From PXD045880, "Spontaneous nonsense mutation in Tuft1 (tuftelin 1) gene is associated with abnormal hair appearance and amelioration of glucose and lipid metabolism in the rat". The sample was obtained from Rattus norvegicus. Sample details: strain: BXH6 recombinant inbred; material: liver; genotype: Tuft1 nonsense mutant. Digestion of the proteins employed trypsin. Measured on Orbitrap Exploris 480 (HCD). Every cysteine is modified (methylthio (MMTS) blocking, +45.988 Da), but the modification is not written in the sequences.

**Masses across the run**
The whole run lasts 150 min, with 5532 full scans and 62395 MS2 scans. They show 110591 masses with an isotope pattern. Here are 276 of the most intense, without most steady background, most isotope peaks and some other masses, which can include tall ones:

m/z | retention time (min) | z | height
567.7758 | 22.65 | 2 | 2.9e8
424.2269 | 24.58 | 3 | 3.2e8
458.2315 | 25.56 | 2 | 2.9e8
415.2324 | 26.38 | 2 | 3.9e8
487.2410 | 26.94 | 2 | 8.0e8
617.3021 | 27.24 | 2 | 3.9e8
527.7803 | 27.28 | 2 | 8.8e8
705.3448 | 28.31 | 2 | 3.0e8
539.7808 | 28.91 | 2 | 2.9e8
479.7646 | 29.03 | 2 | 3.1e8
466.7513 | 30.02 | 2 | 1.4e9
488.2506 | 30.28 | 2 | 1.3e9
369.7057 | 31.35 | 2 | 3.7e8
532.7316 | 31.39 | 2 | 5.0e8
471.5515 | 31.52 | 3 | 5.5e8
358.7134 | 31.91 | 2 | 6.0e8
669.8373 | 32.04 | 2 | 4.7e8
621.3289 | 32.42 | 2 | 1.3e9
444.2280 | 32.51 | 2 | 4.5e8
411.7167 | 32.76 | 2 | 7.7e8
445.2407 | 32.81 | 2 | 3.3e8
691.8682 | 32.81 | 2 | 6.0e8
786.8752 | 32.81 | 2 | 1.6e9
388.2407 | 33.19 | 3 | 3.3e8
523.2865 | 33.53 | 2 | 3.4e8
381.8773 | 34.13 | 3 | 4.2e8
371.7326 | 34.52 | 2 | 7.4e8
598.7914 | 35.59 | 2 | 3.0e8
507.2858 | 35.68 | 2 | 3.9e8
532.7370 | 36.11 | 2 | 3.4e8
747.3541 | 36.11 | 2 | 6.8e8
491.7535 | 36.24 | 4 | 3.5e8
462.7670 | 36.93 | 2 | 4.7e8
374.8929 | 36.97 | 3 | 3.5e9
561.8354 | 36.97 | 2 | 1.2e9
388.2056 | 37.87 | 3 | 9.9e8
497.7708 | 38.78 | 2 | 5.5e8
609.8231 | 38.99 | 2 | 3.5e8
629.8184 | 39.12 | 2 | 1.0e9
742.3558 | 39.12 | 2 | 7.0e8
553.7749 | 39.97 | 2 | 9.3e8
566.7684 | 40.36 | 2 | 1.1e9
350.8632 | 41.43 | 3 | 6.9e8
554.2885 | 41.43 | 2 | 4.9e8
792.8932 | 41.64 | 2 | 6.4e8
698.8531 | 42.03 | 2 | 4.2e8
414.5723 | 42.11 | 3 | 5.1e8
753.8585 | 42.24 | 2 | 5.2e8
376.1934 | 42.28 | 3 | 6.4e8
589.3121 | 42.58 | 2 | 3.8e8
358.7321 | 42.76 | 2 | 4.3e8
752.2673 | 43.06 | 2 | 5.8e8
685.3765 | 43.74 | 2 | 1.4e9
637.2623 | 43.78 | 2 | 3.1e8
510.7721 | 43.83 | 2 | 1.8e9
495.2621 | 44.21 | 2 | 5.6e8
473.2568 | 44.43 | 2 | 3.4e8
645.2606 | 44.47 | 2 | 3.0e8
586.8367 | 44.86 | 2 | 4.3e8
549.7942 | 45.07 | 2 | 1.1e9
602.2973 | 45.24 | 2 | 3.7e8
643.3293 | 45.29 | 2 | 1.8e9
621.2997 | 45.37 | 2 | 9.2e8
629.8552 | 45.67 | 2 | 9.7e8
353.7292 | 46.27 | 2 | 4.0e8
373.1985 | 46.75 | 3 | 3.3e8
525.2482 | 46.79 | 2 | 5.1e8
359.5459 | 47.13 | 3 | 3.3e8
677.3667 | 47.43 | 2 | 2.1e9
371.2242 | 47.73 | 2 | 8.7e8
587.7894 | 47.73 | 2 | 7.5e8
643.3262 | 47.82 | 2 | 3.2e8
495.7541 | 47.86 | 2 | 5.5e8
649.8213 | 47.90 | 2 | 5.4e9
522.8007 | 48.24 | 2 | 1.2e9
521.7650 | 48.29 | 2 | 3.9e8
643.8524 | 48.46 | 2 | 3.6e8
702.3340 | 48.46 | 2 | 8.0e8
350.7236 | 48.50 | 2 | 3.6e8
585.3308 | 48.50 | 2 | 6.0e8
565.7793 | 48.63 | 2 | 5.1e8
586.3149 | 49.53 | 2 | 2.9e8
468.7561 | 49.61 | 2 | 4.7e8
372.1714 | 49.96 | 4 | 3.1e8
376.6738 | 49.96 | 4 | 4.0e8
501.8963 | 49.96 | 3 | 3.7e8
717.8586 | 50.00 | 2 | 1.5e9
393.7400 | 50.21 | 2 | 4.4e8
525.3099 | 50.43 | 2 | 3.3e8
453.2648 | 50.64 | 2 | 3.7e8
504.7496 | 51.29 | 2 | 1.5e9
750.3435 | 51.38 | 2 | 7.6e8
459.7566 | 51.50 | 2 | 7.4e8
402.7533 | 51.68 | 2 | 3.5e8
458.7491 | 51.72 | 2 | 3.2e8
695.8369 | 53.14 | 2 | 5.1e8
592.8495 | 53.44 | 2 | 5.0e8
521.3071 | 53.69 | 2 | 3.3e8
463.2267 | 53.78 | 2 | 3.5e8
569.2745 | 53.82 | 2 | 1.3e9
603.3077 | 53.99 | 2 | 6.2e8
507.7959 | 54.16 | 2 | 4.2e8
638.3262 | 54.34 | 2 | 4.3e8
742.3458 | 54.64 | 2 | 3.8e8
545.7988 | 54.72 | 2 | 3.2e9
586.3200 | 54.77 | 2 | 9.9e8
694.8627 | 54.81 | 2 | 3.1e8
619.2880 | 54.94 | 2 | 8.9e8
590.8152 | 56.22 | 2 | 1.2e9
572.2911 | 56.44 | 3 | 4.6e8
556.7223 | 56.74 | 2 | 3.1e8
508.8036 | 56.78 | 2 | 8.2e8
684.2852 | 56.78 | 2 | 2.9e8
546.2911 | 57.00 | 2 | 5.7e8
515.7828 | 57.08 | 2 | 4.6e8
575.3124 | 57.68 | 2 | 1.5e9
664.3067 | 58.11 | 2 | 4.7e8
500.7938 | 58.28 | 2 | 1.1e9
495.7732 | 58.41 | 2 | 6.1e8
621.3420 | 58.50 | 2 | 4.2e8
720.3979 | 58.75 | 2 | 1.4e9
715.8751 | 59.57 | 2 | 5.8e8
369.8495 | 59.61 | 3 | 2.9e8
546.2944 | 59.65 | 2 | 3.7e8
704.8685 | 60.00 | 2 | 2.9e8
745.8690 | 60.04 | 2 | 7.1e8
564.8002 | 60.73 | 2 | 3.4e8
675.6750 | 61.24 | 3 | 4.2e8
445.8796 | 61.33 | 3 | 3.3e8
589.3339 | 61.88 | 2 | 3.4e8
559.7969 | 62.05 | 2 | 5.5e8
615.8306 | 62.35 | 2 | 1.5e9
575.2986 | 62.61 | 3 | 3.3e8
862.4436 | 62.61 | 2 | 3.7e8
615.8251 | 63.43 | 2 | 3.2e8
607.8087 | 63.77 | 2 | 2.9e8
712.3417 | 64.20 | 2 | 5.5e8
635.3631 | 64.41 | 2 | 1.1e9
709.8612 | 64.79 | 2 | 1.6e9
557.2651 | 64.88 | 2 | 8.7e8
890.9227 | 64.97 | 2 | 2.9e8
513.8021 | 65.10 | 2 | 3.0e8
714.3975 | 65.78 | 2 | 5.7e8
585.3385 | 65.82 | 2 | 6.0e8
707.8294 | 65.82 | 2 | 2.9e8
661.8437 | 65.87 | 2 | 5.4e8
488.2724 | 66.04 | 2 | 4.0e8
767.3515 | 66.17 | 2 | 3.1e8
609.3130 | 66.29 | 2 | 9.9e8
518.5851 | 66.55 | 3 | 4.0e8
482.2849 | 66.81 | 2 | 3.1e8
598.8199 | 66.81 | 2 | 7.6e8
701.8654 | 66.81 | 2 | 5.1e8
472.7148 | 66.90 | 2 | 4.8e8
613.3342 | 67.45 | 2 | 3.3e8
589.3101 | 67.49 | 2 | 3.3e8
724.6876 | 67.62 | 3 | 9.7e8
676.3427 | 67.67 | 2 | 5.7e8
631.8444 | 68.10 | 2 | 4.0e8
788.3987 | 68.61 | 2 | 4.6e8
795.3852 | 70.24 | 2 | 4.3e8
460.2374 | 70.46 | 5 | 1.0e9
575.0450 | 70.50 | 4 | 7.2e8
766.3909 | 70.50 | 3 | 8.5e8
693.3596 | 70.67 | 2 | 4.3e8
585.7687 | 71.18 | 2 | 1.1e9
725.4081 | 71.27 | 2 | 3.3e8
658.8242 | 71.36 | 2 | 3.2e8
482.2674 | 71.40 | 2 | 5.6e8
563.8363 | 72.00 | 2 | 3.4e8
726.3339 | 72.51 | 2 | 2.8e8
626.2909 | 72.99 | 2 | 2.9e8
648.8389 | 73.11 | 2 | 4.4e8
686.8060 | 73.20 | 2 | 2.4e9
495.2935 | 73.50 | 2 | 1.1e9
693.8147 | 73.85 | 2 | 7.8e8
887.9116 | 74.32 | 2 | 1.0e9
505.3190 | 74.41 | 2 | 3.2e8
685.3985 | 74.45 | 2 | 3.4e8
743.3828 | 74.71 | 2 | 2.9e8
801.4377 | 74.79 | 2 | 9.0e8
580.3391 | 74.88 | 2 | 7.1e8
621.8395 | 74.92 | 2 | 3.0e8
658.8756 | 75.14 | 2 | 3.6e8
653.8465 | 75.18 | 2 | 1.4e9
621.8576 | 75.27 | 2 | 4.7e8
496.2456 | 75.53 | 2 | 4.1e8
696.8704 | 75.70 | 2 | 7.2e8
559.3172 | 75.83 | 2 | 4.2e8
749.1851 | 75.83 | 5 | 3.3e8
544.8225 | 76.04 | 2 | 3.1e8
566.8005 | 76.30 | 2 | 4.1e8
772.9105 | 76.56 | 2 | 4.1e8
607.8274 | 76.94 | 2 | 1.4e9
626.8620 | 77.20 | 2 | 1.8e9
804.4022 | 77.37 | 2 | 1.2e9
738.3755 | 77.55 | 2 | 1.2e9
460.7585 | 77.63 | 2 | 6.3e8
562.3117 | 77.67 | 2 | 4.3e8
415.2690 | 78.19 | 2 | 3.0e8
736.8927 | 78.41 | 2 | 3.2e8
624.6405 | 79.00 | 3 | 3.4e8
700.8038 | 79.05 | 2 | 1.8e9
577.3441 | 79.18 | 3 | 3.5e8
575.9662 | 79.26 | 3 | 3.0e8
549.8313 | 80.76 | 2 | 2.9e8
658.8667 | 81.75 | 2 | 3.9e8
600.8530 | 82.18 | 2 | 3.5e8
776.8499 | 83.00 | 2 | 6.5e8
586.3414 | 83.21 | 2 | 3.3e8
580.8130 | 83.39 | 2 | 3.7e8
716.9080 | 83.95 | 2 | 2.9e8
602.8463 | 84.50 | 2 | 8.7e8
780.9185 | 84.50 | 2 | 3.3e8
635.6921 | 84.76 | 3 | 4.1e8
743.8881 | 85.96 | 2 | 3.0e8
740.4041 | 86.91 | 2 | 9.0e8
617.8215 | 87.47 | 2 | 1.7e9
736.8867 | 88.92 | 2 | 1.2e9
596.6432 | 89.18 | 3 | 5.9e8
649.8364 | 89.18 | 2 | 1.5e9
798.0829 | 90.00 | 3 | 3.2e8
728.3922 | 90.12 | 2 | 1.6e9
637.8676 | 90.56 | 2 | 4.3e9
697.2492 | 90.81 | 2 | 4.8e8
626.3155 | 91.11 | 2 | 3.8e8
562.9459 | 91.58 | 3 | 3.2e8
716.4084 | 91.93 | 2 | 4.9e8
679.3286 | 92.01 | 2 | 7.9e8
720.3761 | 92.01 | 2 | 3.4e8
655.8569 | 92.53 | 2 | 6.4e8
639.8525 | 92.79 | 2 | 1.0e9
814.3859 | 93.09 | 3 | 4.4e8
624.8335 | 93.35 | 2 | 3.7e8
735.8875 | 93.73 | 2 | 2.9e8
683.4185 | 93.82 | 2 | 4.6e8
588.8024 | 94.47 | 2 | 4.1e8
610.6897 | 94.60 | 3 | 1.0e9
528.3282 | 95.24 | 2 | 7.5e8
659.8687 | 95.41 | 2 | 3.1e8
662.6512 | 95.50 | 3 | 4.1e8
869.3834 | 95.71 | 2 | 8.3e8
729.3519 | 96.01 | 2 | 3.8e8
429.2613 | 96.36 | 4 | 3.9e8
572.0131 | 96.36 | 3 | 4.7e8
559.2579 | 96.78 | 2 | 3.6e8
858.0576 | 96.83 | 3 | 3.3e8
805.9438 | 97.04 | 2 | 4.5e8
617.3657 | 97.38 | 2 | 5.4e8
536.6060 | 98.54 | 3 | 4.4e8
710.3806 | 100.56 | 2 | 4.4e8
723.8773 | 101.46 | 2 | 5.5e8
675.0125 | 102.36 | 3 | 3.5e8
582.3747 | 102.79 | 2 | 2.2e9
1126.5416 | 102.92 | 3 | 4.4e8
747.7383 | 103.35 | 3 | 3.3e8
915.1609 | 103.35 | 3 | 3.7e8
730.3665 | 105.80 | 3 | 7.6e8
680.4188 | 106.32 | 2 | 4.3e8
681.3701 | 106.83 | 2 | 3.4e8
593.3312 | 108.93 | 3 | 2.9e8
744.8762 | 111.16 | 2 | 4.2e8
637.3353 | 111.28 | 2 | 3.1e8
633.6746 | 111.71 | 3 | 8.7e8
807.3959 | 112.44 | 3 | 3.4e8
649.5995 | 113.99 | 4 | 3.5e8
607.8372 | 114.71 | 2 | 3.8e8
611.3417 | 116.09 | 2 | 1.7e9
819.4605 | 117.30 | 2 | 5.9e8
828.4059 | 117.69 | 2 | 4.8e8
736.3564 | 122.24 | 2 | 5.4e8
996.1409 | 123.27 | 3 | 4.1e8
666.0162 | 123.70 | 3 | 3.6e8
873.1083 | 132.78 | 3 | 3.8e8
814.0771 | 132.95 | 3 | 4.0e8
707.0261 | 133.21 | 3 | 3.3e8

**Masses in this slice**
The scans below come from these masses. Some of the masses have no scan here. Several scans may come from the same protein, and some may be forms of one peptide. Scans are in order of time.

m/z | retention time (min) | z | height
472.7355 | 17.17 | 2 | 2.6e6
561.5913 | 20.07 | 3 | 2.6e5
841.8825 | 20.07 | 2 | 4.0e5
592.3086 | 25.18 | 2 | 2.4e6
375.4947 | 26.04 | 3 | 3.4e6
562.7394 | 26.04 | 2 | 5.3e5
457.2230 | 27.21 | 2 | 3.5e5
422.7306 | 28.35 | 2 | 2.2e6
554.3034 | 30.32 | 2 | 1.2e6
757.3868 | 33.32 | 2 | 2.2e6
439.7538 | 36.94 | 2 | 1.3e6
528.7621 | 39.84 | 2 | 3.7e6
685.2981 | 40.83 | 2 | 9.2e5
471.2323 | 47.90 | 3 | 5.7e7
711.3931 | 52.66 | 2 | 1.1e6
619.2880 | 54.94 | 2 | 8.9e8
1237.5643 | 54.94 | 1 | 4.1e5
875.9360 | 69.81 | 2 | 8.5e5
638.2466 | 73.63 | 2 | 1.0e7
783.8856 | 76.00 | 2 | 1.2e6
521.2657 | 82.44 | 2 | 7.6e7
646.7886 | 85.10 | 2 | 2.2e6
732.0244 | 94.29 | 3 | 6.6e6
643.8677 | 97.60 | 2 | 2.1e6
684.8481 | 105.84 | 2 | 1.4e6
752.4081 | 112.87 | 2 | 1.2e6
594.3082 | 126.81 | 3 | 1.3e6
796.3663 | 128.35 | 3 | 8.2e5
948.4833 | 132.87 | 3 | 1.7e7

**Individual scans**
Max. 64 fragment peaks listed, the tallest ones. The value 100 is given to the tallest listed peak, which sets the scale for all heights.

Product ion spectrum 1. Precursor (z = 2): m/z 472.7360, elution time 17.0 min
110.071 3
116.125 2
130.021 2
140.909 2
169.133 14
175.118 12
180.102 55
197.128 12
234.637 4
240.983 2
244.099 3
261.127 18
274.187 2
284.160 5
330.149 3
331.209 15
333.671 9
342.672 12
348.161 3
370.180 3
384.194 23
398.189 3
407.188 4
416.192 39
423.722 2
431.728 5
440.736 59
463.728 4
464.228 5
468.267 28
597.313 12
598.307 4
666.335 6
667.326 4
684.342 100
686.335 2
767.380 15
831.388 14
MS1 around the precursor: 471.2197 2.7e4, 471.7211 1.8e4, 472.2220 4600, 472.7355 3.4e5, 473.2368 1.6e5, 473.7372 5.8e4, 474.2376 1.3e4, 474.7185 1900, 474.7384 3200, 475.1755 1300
Potential peptides:
* LM[Oxidation]SEHGVR	confident
Identified fragments: 684.342: y6, 440.736: precursor-CH4SO²⁺, 416.192: y7²⁺, 468.267: y4, 384.194: y7-CH4SO²⁺, 261.127: b2, 767.380: y7-CH4SO, 331.209: y3, 197.128: b2-CH4SO, 597.313: y5, 342.672: y6²⁺, 175.118: y1, 333.671: y6-H2O²⁺, 666.335: y6-H2O, 284.160: b3-CH4SO, 234.637: y4²⁺, 407.188: y7-H2O²⁺, 463.728: precursor-H2O²⁺, 348.161: b3, 330.149: b3-H2O, 110.071: imm. H, 274.187: y2

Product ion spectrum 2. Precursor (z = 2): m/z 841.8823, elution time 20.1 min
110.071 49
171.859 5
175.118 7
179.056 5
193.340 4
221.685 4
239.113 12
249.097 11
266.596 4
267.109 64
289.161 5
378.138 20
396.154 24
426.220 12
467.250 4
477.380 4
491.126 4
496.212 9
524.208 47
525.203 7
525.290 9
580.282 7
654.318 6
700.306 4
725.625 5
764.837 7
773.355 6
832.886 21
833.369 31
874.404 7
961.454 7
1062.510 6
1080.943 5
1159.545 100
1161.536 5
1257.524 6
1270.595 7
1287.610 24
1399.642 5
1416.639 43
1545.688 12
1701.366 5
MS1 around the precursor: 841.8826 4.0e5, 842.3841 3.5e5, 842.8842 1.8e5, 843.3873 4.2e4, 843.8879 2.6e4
Potential peptides:
* HEEQPTSGYEVHNR	confident
Identified fragments: 1159.545: y10, 267.109: b2, 110.071: imm. H, 524.208: b4, 1416.639: y12, 833.369: precursor-NH3²⁺, 1287.610: y11, 396.154: b3, 832.886: precursor-H2O²⁺, 378.138: b3-H2O, 1545.688: y13, 239.113: a2, 426.220: y3, 249.097: b2-H2O, 525.290: y4, 496.212: a4, 874.404: y7, 175.118: y1, 580.282: y10²⁺, 764.837: y13-NH3²⁺, 961.454: y8, 1270.595: y11-NH3, 773.355: y13²⁺, 1062.510: y9, 1257.524: b11, 1399.642: y12-NH3, 289.161: y2, 700.306: y12-NH3²⁺

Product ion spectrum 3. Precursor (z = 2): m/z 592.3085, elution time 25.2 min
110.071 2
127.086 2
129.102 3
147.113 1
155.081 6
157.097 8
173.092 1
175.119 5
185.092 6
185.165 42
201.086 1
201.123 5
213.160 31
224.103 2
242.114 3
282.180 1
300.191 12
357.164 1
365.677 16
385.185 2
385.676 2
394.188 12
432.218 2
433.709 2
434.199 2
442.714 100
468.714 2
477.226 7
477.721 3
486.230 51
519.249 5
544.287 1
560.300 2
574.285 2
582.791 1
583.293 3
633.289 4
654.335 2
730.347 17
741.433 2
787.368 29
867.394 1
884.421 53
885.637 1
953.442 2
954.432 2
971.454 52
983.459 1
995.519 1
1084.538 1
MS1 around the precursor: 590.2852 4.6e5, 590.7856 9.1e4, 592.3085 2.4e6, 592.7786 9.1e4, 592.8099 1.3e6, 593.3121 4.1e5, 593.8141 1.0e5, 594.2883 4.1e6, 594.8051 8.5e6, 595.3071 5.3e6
Potential peptides:
* VISPGPNSQER	confident
Identified fragments: 442.714: y8²⁺, 884.421: y8, 971.454: y9, 486.230: y9²⁺, 185.165: a2, 213.160: b2, 787.368: y7, 730.347: y6, 365.677: y6²⁺, 394.188: y7²⁺, 300.191: b3, 157.097: int(SP-CO), 477.226: y9-H2O²⁺, 185.092: int(SP), 155.081: int(PG), 519.249: y4, 175.119: y1, 201.123: int(IS), 633.289: y5, 477.721: y9-NH3²⁺, 242.114: int(SPG), 127.086: int(PG-CO), 385.676: y7-NH3²⁺, 224.103: int(SPG-H2O), 434.199: y8-NH3²⁺, 953.442: y9-H2O, 433.709: y8-H2O²⁺, 432.218: y3, 954.432: y9-NH3, 385.185: y7-H2O²⁺, 1084.538: y10, 282.180: b3-H2O, 867.394: y8-NH3, 357.164: y6-NH3²⁺

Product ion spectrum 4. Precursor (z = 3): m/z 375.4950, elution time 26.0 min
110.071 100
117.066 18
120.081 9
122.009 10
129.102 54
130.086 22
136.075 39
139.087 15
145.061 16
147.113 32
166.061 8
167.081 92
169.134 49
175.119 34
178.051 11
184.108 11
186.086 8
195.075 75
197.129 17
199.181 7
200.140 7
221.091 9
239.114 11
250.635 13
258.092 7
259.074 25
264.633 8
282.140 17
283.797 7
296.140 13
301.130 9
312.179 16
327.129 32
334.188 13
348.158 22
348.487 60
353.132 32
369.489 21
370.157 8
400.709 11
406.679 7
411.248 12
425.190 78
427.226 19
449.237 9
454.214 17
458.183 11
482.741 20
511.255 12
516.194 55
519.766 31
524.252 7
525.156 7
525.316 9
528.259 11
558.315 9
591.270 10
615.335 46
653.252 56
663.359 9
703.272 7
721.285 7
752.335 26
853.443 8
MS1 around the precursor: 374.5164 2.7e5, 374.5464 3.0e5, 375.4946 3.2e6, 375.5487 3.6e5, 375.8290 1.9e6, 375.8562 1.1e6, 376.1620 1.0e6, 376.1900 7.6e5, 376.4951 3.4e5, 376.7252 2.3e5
Potential peptides:
* QM[Oxidation]PVHYGCK	confident
Identified fragments: 110.071: imm. H, 425.190: y7²⁺, 653.252: y5, 516.194: y4, 129.102: y1-H2O, 136.075: imm. Y, 353.132: y3, 327.129: y5²⁺, 147.113: y1, 259.074: b2-NH3, 130.086: y1-NH3, 369.489: precursor-H2O³⁺, 454.214: b4-H2O, 296.140: b5-H2O²⁺, 334.188: int(PVH), 591.270: b5-H2O, 258.092: b2-H2O, 283.797: y7³⁺, 703.272: int(PVHYGC)

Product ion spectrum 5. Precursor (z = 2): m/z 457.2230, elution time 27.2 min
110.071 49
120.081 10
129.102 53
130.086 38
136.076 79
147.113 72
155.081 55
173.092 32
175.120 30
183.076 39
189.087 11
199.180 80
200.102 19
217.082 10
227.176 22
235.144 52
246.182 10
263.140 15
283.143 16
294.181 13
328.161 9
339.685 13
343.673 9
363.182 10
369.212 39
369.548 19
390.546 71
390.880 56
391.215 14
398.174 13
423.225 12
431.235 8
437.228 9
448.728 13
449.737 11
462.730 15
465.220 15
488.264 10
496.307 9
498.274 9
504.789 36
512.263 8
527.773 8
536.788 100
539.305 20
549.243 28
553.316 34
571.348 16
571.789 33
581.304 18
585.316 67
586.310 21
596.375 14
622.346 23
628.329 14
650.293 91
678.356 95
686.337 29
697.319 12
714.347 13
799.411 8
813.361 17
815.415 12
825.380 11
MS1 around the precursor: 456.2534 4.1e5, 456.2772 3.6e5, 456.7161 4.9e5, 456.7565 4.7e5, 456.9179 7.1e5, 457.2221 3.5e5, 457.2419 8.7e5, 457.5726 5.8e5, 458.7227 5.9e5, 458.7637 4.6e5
Potential peptides:
* AQQYFEK	tentative
Identified fragments: 136.076: imm. Y, 147.113: y1, 129.102: y1-H2O, 183.076: b2-NH3, 130.086: y1-NH3, 200.102: b2, 714.347: y5, 423.225: y3, 697.319: y5-NH3, 825.380: y6-NH3, 120.081: imm. F, 328.161: b3

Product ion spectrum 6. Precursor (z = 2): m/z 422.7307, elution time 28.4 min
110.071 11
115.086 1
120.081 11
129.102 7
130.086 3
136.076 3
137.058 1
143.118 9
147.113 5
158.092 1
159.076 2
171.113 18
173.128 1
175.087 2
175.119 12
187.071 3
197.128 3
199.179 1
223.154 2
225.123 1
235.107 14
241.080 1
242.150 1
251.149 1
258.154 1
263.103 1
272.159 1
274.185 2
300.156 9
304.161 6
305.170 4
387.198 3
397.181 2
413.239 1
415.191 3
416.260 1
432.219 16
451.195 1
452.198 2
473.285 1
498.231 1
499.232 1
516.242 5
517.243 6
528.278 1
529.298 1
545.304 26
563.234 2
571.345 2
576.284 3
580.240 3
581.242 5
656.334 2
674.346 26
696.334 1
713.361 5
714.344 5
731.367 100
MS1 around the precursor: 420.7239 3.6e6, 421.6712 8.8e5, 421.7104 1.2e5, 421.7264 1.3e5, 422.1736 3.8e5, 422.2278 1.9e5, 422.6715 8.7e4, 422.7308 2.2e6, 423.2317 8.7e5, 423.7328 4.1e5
Potential peptides:
* LGELQER	confident
Identified fragments: 731.367: y6, 674.346: y5, 545.304: y4, 171.113: b2, 432.219: y3, 175.119: y1, 300.156: b3, 143.118: a2, 304.161: y2, 713.361: y6-H2O, 714.344: y6-NH3, 415.191: y3-NH3, 187.071: int(GE), 656.334: y5-H2O, 159.076: int(GE-CO), 158.092: y1-NH3, 413.239: b4, 242.150: int(LQ), 528.278: y4-NH3, 272.159: a3

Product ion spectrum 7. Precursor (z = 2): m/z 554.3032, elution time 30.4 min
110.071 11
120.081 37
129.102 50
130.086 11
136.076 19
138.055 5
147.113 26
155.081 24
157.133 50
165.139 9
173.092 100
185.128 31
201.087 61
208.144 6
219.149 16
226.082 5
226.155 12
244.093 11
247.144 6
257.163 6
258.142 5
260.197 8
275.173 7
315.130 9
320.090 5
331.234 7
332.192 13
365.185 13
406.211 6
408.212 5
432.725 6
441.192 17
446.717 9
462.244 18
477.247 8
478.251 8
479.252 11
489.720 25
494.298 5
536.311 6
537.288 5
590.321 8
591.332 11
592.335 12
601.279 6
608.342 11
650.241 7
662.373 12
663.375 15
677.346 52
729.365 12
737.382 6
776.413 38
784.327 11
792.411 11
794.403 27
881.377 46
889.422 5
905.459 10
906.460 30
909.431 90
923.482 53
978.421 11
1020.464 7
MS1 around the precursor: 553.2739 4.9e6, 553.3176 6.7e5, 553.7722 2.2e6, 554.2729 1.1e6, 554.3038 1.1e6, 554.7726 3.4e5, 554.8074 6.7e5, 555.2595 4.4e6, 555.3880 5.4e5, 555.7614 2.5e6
Potential peptides:
* ALFVSEEGKK	fairly confident
Identified fragments: 923.482: y8, 677.346: y6, 129.102: y1-H2O, 157.133: a2, 776.413: y7, 120.081: imm. F, 185.128: b2, 906.460: y8-NH3, 147.113: y1, 462.244: y8²⁺, 130.086: y1-NH3

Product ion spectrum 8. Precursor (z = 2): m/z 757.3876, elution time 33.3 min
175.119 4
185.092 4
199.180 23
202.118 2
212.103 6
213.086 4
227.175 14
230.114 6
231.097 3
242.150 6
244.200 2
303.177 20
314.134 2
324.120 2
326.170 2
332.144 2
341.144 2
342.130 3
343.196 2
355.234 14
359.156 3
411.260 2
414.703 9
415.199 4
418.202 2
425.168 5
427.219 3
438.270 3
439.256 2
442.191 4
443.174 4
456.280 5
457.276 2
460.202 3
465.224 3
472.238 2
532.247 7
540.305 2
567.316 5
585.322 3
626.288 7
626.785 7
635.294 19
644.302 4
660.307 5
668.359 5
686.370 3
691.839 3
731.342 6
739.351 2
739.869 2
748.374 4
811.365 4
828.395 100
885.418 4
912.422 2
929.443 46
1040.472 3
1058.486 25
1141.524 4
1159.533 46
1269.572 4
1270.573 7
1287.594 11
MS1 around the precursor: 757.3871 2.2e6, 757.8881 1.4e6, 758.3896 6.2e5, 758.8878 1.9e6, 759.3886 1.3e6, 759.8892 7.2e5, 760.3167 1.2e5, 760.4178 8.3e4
Potential peptides:
* LLQTETPAQNDQR	confident
Identified fragments: 828.395: y7, 1159.533: y10, 929.443: y8, 1058.486: y9, 199.180: a2, 303.177: y2, 635.294: y11-H2O²⁺, 227.175: b2, 355.234: b3, 1287.594: y11, 414.703: y7²⁺, 532.247: y4, 1270.573: y11-NH3, 212.103: int(QT-H2O), 731.342: y6, 242.150: int(LQ), 230.114: int(QT), 567.316: b5-H2O, 660.307: y5, 668.359: b6-H2O, 456.280: b4, 213.086: int(TE-H2O), 811.365: y7-NH3, 1141.524: y10-H2O, 748.374: precursor-H2O²⁺, 175.119: y1, 644.302: y11²⁺, 1269.572: y11-H2O, 231.097: int(TE), 1040.472: y9-H2O, 686.370: b6, 438.270: b4-H2O, 691.839: y12-H2O²⁺, 460.202: int(QTET), 585.322: b5, 465.224: y8²⁺, 359.156: int(QTE), 341.144: int(QTE-H2O), 332.144: int(TET), 343.196: int(LQT), 418.202: y3, 472.238: int(LQTE), 912.422: y8-NH3, 314.134: int(TET-H2O), 439.256: b4-NH3, 202.118: int(QT-CO)

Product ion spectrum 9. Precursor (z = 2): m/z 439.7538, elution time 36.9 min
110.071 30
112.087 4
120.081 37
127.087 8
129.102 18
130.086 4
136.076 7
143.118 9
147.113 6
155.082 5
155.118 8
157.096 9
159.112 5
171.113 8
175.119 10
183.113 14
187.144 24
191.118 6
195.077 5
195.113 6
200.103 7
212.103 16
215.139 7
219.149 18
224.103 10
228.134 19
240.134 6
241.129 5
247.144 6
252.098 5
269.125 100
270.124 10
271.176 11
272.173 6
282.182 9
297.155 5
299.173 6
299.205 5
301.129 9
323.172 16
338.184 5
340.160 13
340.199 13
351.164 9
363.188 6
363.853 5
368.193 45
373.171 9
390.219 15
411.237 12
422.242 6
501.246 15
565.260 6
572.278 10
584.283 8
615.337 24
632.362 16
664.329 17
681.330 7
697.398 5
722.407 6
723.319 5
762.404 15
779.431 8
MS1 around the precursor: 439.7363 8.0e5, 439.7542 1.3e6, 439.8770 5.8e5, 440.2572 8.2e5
Potential peptides:
* VFGFRPR	fairly confident
Identified fragments: 120.081: imm. F, 615.337: y5-NH3, 219.149: a2, 632.362: y5, 390.219: y6²⁺, 762.404: y6-NH3, 175.119: y1, 779.431: y6, 272.173: y2, 247.144: b2, 112.087: imm. R-NH3

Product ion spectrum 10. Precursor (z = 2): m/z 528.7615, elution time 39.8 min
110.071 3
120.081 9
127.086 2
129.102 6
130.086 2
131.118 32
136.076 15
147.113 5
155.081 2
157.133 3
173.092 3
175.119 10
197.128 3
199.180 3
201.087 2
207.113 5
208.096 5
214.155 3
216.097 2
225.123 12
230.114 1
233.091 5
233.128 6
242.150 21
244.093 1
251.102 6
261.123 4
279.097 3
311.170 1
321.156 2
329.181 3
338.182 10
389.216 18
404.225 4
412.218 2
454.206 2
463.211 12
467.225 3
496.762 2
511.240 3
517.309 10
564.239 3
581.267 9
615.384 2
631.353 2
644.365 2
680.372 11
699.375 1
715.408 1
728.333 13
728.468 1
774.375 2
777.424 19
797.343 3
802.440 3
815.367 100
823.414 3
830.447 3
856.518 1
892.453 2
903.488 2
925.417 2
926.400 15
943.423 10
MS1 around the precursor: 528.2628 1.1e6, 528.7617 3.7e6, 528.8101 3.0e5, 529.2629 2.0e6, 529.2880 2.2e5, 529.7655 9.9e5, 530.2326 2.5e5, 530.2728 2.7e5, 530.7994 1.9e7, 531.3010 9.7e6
Potential peptides:
* LQSFNEYR	confident
Identified fragments: 815.367: y6, 242.150: b2, 136.076: imm. Y, 926.400: y7-NH3, 728.333: y5, 225.123: b2-NH3, 463.211: y7-H2O²⁺, 943.423: y7, 338.182: y2, 175.119: y1, 581.267: y4, 120.081: imm. F, 467.225: y3, 329.181: b3, 564.239: y4-NH3, 214.155: a2, 925.417: y7-H2O, 216.097: int(QS), 321.156: y2-NH3, 244.093: int(NE), 311.170: b3-H2O

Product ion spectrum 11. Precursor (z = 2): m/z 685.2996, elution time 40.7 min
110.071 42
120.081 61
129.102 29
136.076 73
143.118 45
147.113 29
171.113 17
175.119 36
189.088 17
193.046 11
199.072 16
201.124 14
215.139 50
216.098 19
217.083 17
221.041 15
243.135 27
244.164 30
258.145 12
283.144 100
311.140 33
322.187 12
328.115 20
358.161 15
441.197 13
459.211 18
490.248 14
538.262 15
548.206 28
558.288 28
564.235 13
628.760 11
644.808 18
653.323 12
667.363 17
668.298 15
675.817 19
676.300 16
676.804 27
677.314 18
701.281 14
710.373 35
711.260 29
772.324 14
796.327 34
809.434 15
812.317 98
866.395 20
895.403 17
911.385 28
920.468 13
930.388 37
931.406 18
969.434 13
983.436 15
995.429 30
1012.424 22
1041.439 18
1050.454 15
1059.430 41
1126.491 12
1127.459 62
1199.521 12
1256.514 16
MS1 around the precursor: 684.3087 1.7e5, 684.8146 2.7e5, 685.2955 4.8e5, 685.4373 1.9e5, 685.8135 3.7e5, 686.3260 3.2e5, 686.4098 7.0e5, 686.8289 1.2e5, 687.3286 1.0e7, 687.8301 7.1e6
Potential peptides:
* LEDTVTYHCSR	confident
Identified fragments: 812.317: y6, 136.076: imm. Y, 1127.459: y9, 215.139: a2, 110.071: imm. H, 175.119: y1, 711.260: y5, 911.385: y7, 548.206: y4, 558.288: b5, 243.135: b2, 1012.424: y8, 459.211: b4, 1256.514: y10, 676.300: precursor-H2O²⁺, 358.161: b3, 564.235: y9²⁺, 441.197: b4-H2O, 628.760: y10²⁺

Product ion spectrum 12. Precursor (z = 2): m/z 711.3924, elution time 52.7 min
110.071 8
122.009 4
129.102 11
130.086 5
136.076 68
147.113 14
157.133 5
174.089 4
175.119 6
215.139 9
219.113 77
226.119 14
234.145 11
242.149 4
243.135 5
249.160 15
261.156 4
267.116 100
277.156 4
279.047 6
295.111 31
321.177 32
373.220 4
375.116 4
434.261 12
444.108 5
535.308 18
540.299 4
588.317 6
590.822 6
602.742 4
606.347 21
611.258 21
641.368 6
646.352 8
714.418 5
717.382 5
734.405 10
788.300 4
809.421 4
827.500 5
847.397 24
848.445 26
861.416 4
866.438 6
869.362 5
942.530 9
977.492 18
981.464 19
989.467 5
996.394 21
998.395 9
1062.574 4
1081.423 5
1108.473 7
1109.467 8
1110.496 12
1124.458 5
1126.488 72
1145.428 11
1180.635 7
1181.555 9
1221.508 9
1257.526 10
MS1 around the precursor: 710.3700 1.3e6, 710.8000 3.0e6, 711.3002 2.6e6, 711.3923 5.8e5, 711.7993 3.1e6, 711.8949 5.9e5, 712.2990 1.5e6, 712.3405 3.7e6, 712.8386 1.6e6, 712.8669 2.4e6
Potential peptides:
* LQTHDIIEVPTR	fairly confident
Identified fragments: 942.530: y8, 110.071: imm. H, 1180.635: y10, 590.822: y10²⁺, 175.119: y1, 827.500: y7, 714.418: y6, 373.220: y3, 540.299: y9²⁺, 242.149: b2, 1062.574: y9-NH3
Likely co-fragmented peptide: YMCENQATISSK (2+), giving 147.113: y1, 234.145: y2, 295.111: b2, 321.177: y3, 434.261: y4, 444.108: b3, 535.308: y5, 606.347: y6, 734.405: y7, 848.445: y8, 977.492: y9, 1126.488: y10, 1257.526: y11

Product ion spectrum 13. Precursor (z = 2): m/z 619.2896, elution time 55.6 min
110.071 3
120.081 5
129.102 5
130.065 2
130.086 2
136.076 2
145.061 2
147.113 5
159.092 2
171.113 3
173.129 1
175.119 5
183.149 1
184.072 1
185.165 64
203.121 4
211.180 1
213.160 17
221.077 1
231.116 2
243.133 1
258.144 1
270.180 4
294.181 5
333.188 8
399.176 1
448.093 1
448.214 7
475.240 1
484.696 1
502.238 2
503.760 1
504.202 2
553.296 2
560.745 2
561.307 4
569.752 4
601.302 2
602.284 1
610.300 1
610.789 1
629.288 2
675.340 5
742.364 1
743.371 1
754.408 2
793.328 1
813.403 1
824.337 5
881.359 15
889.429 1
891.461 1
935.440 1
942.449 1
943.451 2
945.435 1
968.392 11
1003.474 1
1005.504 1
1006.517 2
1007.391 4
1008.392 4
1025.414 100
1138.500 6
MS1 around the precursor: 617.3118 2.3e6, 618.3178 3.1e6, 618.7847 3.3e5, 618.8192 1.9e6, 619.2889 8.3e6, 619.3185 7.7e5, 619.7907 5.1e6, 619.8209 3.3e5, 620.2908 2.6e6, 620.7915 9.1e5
Potential peptides:
* VIGSGCNLDSAR	confident
Identified fragments: 1025.414: y10, 185.165: a2, 213.160: b2, 881.359: y8, 968.392: y9, 333.188: y3, 448.214: y4, 1138.500: y11, 675.340: y6, 175.119: y1, 824.337: y7, 1008.392: y10-NH3, 569.752: y11²⁺, 270.180: b3, 171.113: int(IG), 504.202: y10-H2O²⁺, 560.745: y11-H2O²⁺, 145.061: int(GS), 258.144: int(IGS), 484.696: y9²⁺
Likely co-fragmented peptide: MVNHFIAEFK (2+), giving 147.113: y1, 231.116: b2, 294.181: y2, 629.288: b5, 754.408: y6, 813.403: b7, 942.449: b8

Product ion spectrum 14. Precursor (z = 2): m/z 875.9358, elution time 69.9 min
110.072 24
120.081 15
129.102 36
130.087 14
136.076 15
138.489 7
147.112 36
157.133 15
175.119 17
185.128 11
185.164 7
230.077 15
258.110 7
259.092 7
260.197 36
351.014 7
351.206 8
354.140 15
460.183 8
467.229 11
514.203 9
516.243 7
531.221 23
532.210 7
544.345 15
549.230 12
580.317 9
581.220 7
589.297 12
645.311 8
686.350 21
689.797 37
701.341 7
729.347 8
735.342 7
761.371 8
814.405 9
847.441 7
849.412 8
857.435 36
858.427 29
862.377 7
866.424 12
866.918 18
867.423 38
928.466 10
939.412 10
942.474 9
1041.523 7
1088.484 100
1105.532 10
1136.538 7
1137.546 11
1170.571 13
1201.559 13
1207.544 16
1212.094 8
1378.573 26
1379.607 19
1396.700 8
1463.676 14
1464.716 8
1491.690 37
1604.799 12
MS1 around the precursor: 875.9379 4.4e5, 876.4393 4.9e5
Potential peptides:
* RGPCIIYNEDNGIIK	confident
Identified fragments: 867.423: precursor-NH3²⁺, 1491.690: b13, 689.797: b12²⁺, 260.197: y2, 147.112: y1, 129.102: y1-H2O, 1378.573: b12, 686.350: b6, 866.918: precursor-H2O²⁺, 1207.544: b10, 544.345: y5, 136.076: imm. Y, 130.087: y1-NH3, 1463.676: a13, 460.183: b4, 849.412: b7

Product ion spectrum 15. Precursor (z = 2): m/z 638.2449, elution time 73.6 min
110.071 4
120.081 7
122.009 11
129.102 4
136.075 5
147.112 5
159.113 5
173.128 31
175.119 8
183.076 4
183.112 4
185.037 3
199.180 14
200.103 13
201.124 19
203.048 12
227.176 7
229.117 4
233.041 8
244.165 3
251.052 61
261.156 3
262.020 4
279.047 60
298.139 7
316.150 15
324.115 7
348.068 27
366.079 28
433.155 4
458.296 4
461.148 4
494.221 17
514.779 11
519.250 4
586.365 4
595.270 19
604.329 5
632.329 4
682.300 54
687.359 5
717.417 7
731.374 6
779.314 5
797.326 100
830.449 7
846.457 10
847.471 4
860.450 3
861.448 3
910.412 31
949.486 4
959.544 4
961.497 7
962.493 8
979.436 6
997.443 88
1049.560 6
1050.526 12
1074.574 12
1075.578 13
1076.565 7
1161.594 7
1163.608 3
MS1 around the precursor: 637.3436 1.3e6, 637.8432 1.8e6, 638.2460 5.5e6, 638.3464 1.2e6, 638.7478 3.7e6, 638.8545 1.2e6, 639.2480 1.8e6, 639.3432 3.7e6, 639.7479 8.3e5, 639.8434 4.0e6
Potential peptides:
* CESLDSTGLCR	confident
Identified fragments: 797.326: y7, 997.443: y9, 251.052: a2, 279.047: b2, 682.300: y6, 910.412: y8, 173.128: int(SL-CO), 366.079: b3, 348.068: b3-H2O, 201.124: int(SL), 595.270: y5, 494.221: y4, 316.150: int(SLD), 122.009: a1, 175.119: y1, 324.115: y2, 298.139: y5²⁺, 979.436: y9-H2O, 779.314: y7-H2O, 183.112: int(SL-H2O), 461.148: b4-H2O, 229.117: int(LD)

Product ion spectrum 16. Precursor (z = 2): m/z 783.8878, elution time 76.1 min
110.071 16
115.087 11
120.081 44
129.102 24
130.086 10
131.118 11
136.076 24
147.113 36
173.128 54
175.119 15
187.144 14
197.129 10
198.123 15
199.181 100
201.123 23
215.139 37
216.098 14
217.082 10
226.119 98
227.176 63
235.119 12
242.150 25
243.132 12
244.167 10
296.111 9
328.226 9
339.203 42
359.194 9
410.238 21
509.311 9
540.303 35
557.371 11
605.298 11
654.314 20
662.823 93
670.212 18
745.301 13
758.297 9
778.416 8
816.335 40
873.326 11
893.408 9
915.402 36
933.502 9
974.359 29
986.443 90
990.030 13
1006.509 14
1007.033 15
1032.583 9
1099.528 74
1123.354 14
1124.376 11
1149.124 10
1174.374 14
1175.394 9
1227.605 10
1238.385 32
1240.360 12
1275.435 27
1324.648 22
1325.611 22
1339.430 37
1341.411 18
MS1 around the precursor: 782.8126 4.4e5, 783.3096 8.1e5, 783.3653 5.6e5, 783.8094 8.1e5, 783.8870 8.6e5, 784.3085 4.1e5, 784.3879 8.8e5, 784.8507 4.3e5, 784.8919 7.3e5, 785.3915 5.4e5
Potential peptides:
* LEPQIAVANTYACK	confident
Identified fragments: 662.823: y12²⁺, 986.443: y9, 1099.528: y10, 339.203: int(PQI), 816.335: y7, 215.139: a2, 915.402: y8, 147.113: y1, 242.150: int(AVA), 136.076: imm. Y, 129.102: y1-H2O, 1324.648: y12, 410.238: int(PQIA), 654.314: y12-NH3²⁺, 745.301: y6, 243.132: b2, 605.298: y11-H2O²⁺, 130.086: y1-NH3, 1227.605: y11, 509.311: int(PQIAV), 296.111: y2

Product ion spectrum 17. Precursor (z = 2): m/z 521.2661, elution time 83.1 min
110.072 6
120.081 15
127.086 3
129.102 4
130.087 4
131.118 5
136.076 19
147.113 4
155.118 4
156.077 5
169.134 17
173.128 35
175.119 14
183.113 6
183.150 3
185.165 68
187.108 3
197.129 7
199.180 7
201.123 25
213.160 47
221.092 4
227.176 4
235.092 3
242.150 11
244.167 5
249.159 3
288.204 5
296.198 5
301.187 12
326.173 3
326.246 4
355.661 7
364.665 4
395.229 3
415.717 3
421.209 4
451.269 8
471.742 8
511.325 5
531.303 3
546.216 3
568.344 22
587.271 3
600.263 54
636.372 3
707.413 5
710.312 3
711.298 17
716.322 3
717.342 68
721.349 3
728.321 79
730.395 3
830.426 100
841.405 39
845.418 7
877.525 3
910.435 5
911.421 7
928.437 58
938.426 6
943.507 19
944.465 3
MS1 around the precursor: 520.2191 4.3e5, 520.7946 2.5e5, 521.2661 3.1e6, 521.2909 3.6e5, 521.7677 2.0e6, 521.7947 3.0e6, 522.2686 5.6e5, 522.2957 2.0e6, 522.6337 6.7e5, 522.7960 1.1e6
Potential peptides:
* LSIQCYLR	confident
Identified fragments: 728.321: y5, 928.437: y7, 600.263: y4, 841.405: y6, 173.128: a2, 201.123: b2, 136.076: imm. Y, 711.298: y5-NH3, 175.119: y1, 242.150: int(IQ), 451.269: y3, 183.113: b2-H2O, 296.198: b3-H2O, 288.204: y2, 910.435: y7-H2O, 364.665: y5²⁺, 421.209: y6²⁺

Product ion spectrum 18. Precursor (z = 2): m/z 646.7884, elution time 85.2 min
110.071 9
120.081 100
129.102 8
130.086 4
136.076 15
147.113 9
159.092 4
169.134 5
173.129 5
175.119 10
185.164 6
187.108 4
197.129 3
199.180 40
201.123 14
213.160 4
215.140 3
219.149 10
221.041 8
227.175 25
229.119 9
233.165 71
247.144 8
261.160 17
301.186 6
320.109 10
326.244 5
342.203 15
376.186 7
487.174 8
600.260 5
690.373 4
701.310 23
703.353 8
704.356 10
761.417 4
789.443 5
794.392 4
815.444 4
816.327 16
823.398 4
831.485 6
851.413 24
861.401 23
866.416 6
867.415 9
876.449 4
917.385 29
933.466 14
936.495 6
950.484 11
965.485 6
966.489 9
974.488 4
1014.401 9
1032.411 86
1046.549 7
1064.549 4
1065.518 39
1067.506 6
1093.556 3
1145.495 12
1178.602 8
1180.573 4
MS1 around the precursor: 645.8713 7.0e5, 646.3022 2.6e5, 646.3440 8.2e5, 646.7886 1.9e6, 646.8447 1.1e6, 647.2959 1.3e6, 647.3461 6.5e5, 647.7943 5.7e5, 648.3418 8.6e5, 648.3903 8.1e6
Potential peptides:
* FLDTDTICYR	confident
Identified fragments: 120.081: imm. F, 1032.411: y8, 233.165: a2, 917.385: y7, 701.310: y5, 261.160: b2, 136.076: imm. Y, 201.123: int(LD-CO), 1145.495: y9, 175.119: y1, 229.119: int(LD), 1014.401: y8-H2O, 487.174: y3, 376.186: b3, 600.260: y4, 215.140: int(TI), 197.129: int(TI-H2O)

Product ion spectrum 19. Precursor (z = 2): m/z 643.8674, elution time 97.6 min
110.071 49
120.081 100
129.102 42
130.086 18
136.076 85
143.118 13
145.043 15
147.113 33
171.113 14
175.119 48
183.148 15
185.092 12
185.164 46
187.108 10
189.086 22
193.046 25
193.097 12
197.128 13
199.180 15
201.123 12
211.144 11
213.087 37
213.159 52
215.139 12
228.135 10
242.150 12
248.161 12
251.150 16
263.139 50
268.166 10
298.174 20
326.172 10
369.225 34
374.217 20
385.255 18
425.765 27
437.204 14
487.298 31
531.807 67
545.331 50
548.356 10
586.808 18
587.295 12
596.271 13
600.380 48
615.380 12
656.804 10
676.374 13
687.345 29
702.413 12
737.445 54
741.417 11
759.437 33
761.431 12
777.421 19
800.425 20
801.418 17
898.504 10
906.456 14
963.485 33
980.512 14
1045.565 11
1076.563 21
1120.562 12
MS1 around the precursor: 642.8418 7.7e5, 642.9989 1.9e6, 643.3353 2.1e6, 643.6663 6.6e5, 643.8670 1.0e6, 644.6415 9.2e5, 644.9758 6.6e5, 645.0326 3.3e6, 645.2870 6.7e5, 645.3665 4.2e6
Potential peptides:
* [Gln->pyro-Glu]-QLPDIHLLAQR	confident
Identified fragments: 531.807: y9²⁺, 737.445: y6, 110.071: imm. H, 600.380: y5, 175.119: y1, 369.225: y6²⁺, 487.298: y4, 687.345: b6, 425.765: y7²⁺, 800.425: b7, 374.217: y3, 437.204: b4, 197.128: a2, 1045.565: y9-NH3, 326.172: int(LPD)

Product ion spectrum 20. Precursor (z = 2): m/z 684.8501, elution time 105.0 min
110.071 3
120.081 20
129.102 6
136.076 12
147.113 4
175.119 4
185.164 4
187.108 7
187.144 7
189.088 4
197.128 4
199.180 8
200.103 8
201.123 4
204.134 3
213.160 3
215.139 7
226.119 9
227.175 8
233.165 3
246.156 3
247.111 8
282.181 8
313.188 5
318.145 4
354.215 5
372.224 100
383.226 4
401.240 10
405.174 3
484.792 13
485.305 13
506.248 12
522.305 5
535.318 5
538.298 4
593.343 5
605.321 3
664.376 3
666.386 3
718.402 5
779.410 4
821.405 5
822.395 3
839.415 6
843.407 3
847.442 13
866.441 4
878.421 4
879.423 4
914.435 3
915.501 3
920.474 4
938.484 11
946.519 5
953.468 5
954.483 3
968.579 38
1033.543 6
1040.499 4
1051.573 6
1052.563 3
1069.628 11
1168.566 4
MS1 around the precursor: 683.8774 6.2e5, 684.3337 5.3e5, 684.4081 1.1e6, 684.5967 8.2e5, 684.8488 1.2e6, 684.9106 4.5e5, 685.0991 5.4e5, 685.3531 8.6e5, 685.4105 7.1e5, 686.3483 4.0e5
Potential peptides:
* STFSVEIVPICK	confident
Identified fragments: 120.081: imm. F, 847.442: y7, 506.248: y4, 1033.543: y9, 129.102: y1-H2O, 718.402: y6, 946.519: y8, 318.145: b3-H2O, 189.088: b2, 147.113: y1, 405.174: b4-H2O, 605.321: y5

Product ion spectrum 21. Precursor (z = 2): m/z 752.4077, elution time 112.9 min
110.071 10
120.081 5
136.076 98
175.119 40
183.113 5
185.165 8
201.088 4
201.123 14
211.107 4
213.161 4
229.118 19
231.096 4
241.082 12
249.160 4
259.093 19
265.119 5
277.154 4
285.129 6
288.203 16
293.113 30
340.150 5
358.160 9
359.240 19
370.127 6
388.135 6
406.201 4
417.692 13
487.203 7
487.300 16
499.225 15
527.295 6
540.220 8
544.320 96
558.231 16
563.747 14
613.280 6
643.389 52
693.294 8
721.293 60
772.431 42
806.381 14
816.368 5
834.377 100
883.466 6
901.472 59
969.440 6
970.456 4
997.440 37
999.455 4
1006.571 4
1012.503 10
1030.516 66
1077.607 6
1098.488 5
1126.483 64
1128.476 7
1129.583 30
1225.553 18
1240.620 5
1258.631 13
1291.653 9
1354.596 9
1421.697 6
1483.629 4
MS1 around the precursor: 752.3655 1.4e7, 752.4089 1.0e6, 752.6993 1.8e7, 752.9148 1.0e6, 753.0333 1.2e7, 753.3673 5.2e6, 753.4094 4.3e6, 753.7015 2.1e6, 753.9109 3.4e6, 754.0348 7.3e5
Potential peptides:
* IVSCGNAIIAEVLR	tentative
Identified fragments: 175.119: y1, 288.203: y2, 1291.653: y12, 185.165: a2, 213.161: b2

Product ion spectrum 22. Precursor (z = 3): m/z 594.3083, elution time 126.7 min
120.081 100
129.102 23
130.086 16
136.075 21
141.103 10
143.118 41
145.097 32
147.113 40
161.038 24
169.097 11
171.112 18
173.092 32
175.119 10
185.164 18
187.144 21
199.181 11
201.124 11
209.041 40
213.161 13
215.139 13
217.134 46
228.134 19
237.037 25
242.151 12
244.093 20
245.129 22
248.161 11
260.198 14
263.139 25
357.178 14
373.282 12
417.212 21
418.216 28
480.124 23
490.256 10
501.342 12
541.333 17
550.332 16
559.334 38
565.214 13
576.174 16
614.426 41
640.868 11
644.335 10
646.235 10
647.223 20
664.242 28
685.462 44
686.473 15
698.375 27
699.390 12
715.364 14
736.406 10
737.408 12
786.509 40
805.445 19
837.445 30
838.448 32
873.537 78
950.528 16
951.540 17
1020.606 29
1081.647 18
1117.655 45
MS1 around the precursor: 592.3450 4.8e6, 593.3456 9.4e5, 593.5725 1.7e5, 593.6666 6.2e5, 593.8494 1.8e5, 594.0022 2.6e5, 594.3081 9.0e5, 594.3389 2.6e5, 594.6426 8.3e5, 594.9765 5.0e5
Potential peptides:
* SCENLAPFSTALQLLK	confident
Identified fragments: 120.081: imm. F, 873.537: y8, 217.134: int(PF-CO), 1117.655: y10, 685.462: y6, 614.426: y5, 147.113: y1, 209.041: a2, 786.509: y7, 559.334: y10²⁺, 173.092: int(TA), 145.097: int(TA-CO), 1020.606: y9, 664.242: b6, 237.037: b2, 480.124: b4, 129.102: y1-H2O, 245.129: int(PF), 187.144: y3²⁺, 244.093: int(EN), 647.223: b6-NH3, 228.134: int(NL), 130.086: y1-NH3, 550.332: y10-H2O²⁺, 576.174: b5-NH3, 357.178: int(ENL), 260.198: y2, 501.342: y4, 242.151: int(LQ), 373.282: y3, 169.097: int(AP), 646.235: b6-H2O, 141.103: int(AP-CO)

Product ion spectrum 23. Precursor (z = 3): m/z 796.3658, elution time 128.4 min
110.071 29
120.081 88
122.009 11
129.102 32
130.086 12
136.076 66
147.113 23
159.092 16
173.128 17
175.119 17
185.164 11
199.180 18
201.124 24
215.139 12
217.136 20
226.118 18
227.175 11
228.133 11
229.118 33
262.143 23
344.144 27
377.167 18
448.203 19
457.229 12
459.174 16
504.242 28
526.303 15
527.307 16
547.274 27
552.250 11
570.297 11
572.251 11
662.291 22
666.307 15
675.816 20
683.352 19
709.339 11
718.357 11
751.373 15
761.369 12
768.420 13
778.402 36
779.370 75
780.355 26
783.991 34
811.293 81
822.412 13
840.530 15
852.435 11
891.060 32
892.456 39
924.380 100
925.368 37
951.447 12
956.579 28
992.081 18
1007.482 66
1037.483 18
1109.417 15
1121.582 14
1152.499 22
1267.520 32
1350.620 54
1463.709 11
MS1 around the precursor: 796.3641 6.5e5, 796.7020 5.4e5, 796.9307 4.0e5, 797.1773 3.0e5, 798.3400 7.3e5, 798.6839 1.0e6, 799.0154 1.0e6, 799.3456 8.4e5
Potential peptides:
* LEHGDGGILDLDDILCDVADDK	confident
Identified fragments: 924.380: y8, 811.293: y7, 779.370: b8, 1007.482: b10, 1350.620: b13, 892.456: b9, 229.118: int(LD), 129.102: y1-H2O, 1267.520: y11, 110.071: imm. H, 504.242: b10²⁺, 547.274: y5, 344.144: int(DLD), 201.124: int(LD-CO), 262.143: y2, 147.113: y1, 1152.499: y10, 662.291: y6, 675.816: b13²⁺, 448.203: y4, 199.180: int(IL-CO), 377.167: y3, 1037.483: y9, 459.174: int(DLDD), 751.373: a8, 457.229: int(LDLD), 130.086: y1-NH3, 215.139: a2, 761.369: b8-H2O, 1463.709: b14, 552.250: b5, 228.133: int(GGI), 227.175: int(IL)

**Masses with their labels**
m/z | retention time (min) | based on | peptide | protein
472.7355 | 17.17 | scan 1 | LM[Oxidation]SEHGVR | Suclg2
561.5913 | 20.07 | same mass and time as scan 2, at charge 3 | HEEQPTSGYEVHNR | Tjp1
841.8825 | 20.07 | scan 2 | HEEQPTSGYEVHNR | Tjp1
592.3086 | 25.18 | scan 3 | VISPGPNSQER | Palmd
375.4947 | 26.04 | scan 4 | QM[Oxidation]PVHYGCK | Bckdha
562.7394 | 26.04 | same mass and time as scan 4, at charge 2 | QM[Oxidation]PVHYGCK | Bckdha
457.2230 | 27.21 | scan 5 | AQQYFEK (uncertain) | Fnbp1, if the peptide is right
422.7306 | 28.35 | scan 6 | LGELQER | Golga2 (or a close relative)
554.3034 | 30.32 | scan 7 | ALFVSEEGKK | Complement C2 (Q7TP05)
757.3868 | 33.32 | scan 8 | LLQTETPAQNDQR | Mfsd4b3
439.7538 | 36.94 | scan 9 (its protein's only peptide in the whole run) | VFGFRPR | Psmg1 (rests on one peptide)
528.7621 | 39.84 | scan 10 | LQSFNEYR | Ptgs1
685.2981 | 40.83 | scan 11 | LEDTVTYHCSR | Complement C2 (Q7TP05)
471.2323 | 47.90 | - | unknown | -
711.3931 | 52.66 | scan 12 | LQTHDIIEVPTR | Washc5
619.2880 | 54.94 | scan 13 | VIGSGCNLDSAR | Ldha (or a close relative)
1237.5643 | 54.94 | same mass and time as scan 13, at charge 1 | VIGSGCNLDSAR | Ldha (or a close relative)
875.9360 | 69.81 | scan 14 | RGPCIIYNEDNGIIK | Rpl4
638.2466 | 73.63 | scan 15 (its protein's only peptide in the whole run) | CESLDSTGLCR | Urinary protein 1 (P81827) (rests on one peptide)
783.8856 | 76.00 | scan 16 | LEPQIAVANTYACK | Plin2
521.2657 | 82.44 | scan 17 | LSIQCYLR | Hmgcs2
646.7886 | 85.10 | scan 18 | FLDTDTICYR | Atpaf2
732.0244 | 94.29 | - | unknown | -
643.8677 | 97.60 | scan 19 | [Gln->pyro-Glu]-QLPDIHLLAQR | Ptgs1
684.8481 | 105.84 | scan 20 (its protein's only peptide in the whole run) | STFSVEIVPICK | Nmd3 (rests on one peptide)
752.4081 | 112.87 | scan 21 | IVSCGNAIIAEVLR (uncertain) | Washc5, if the peptide is right
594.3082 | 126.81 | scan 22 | SCENLAPFSTALQLLK | Aimp2
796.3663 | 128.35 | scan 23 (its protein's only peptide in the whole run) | LEHGDGGILDLDDILCDVADDK | Pard3 (rests on one peptide)
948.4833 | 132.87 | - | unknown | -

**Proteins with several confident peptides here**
- Scans 7 and 11: 2 peptides of Complement C2 (Q7TP05). These scans cover residues 535-545 and 982-991 of its 1116 residues.
- Scans 10 and 19: 2 peptides of Prostaglandin G/H synthase 1 (Ptgs1, Q63921). These scans cover residues 172-182 and 462-469 of its 602 residues.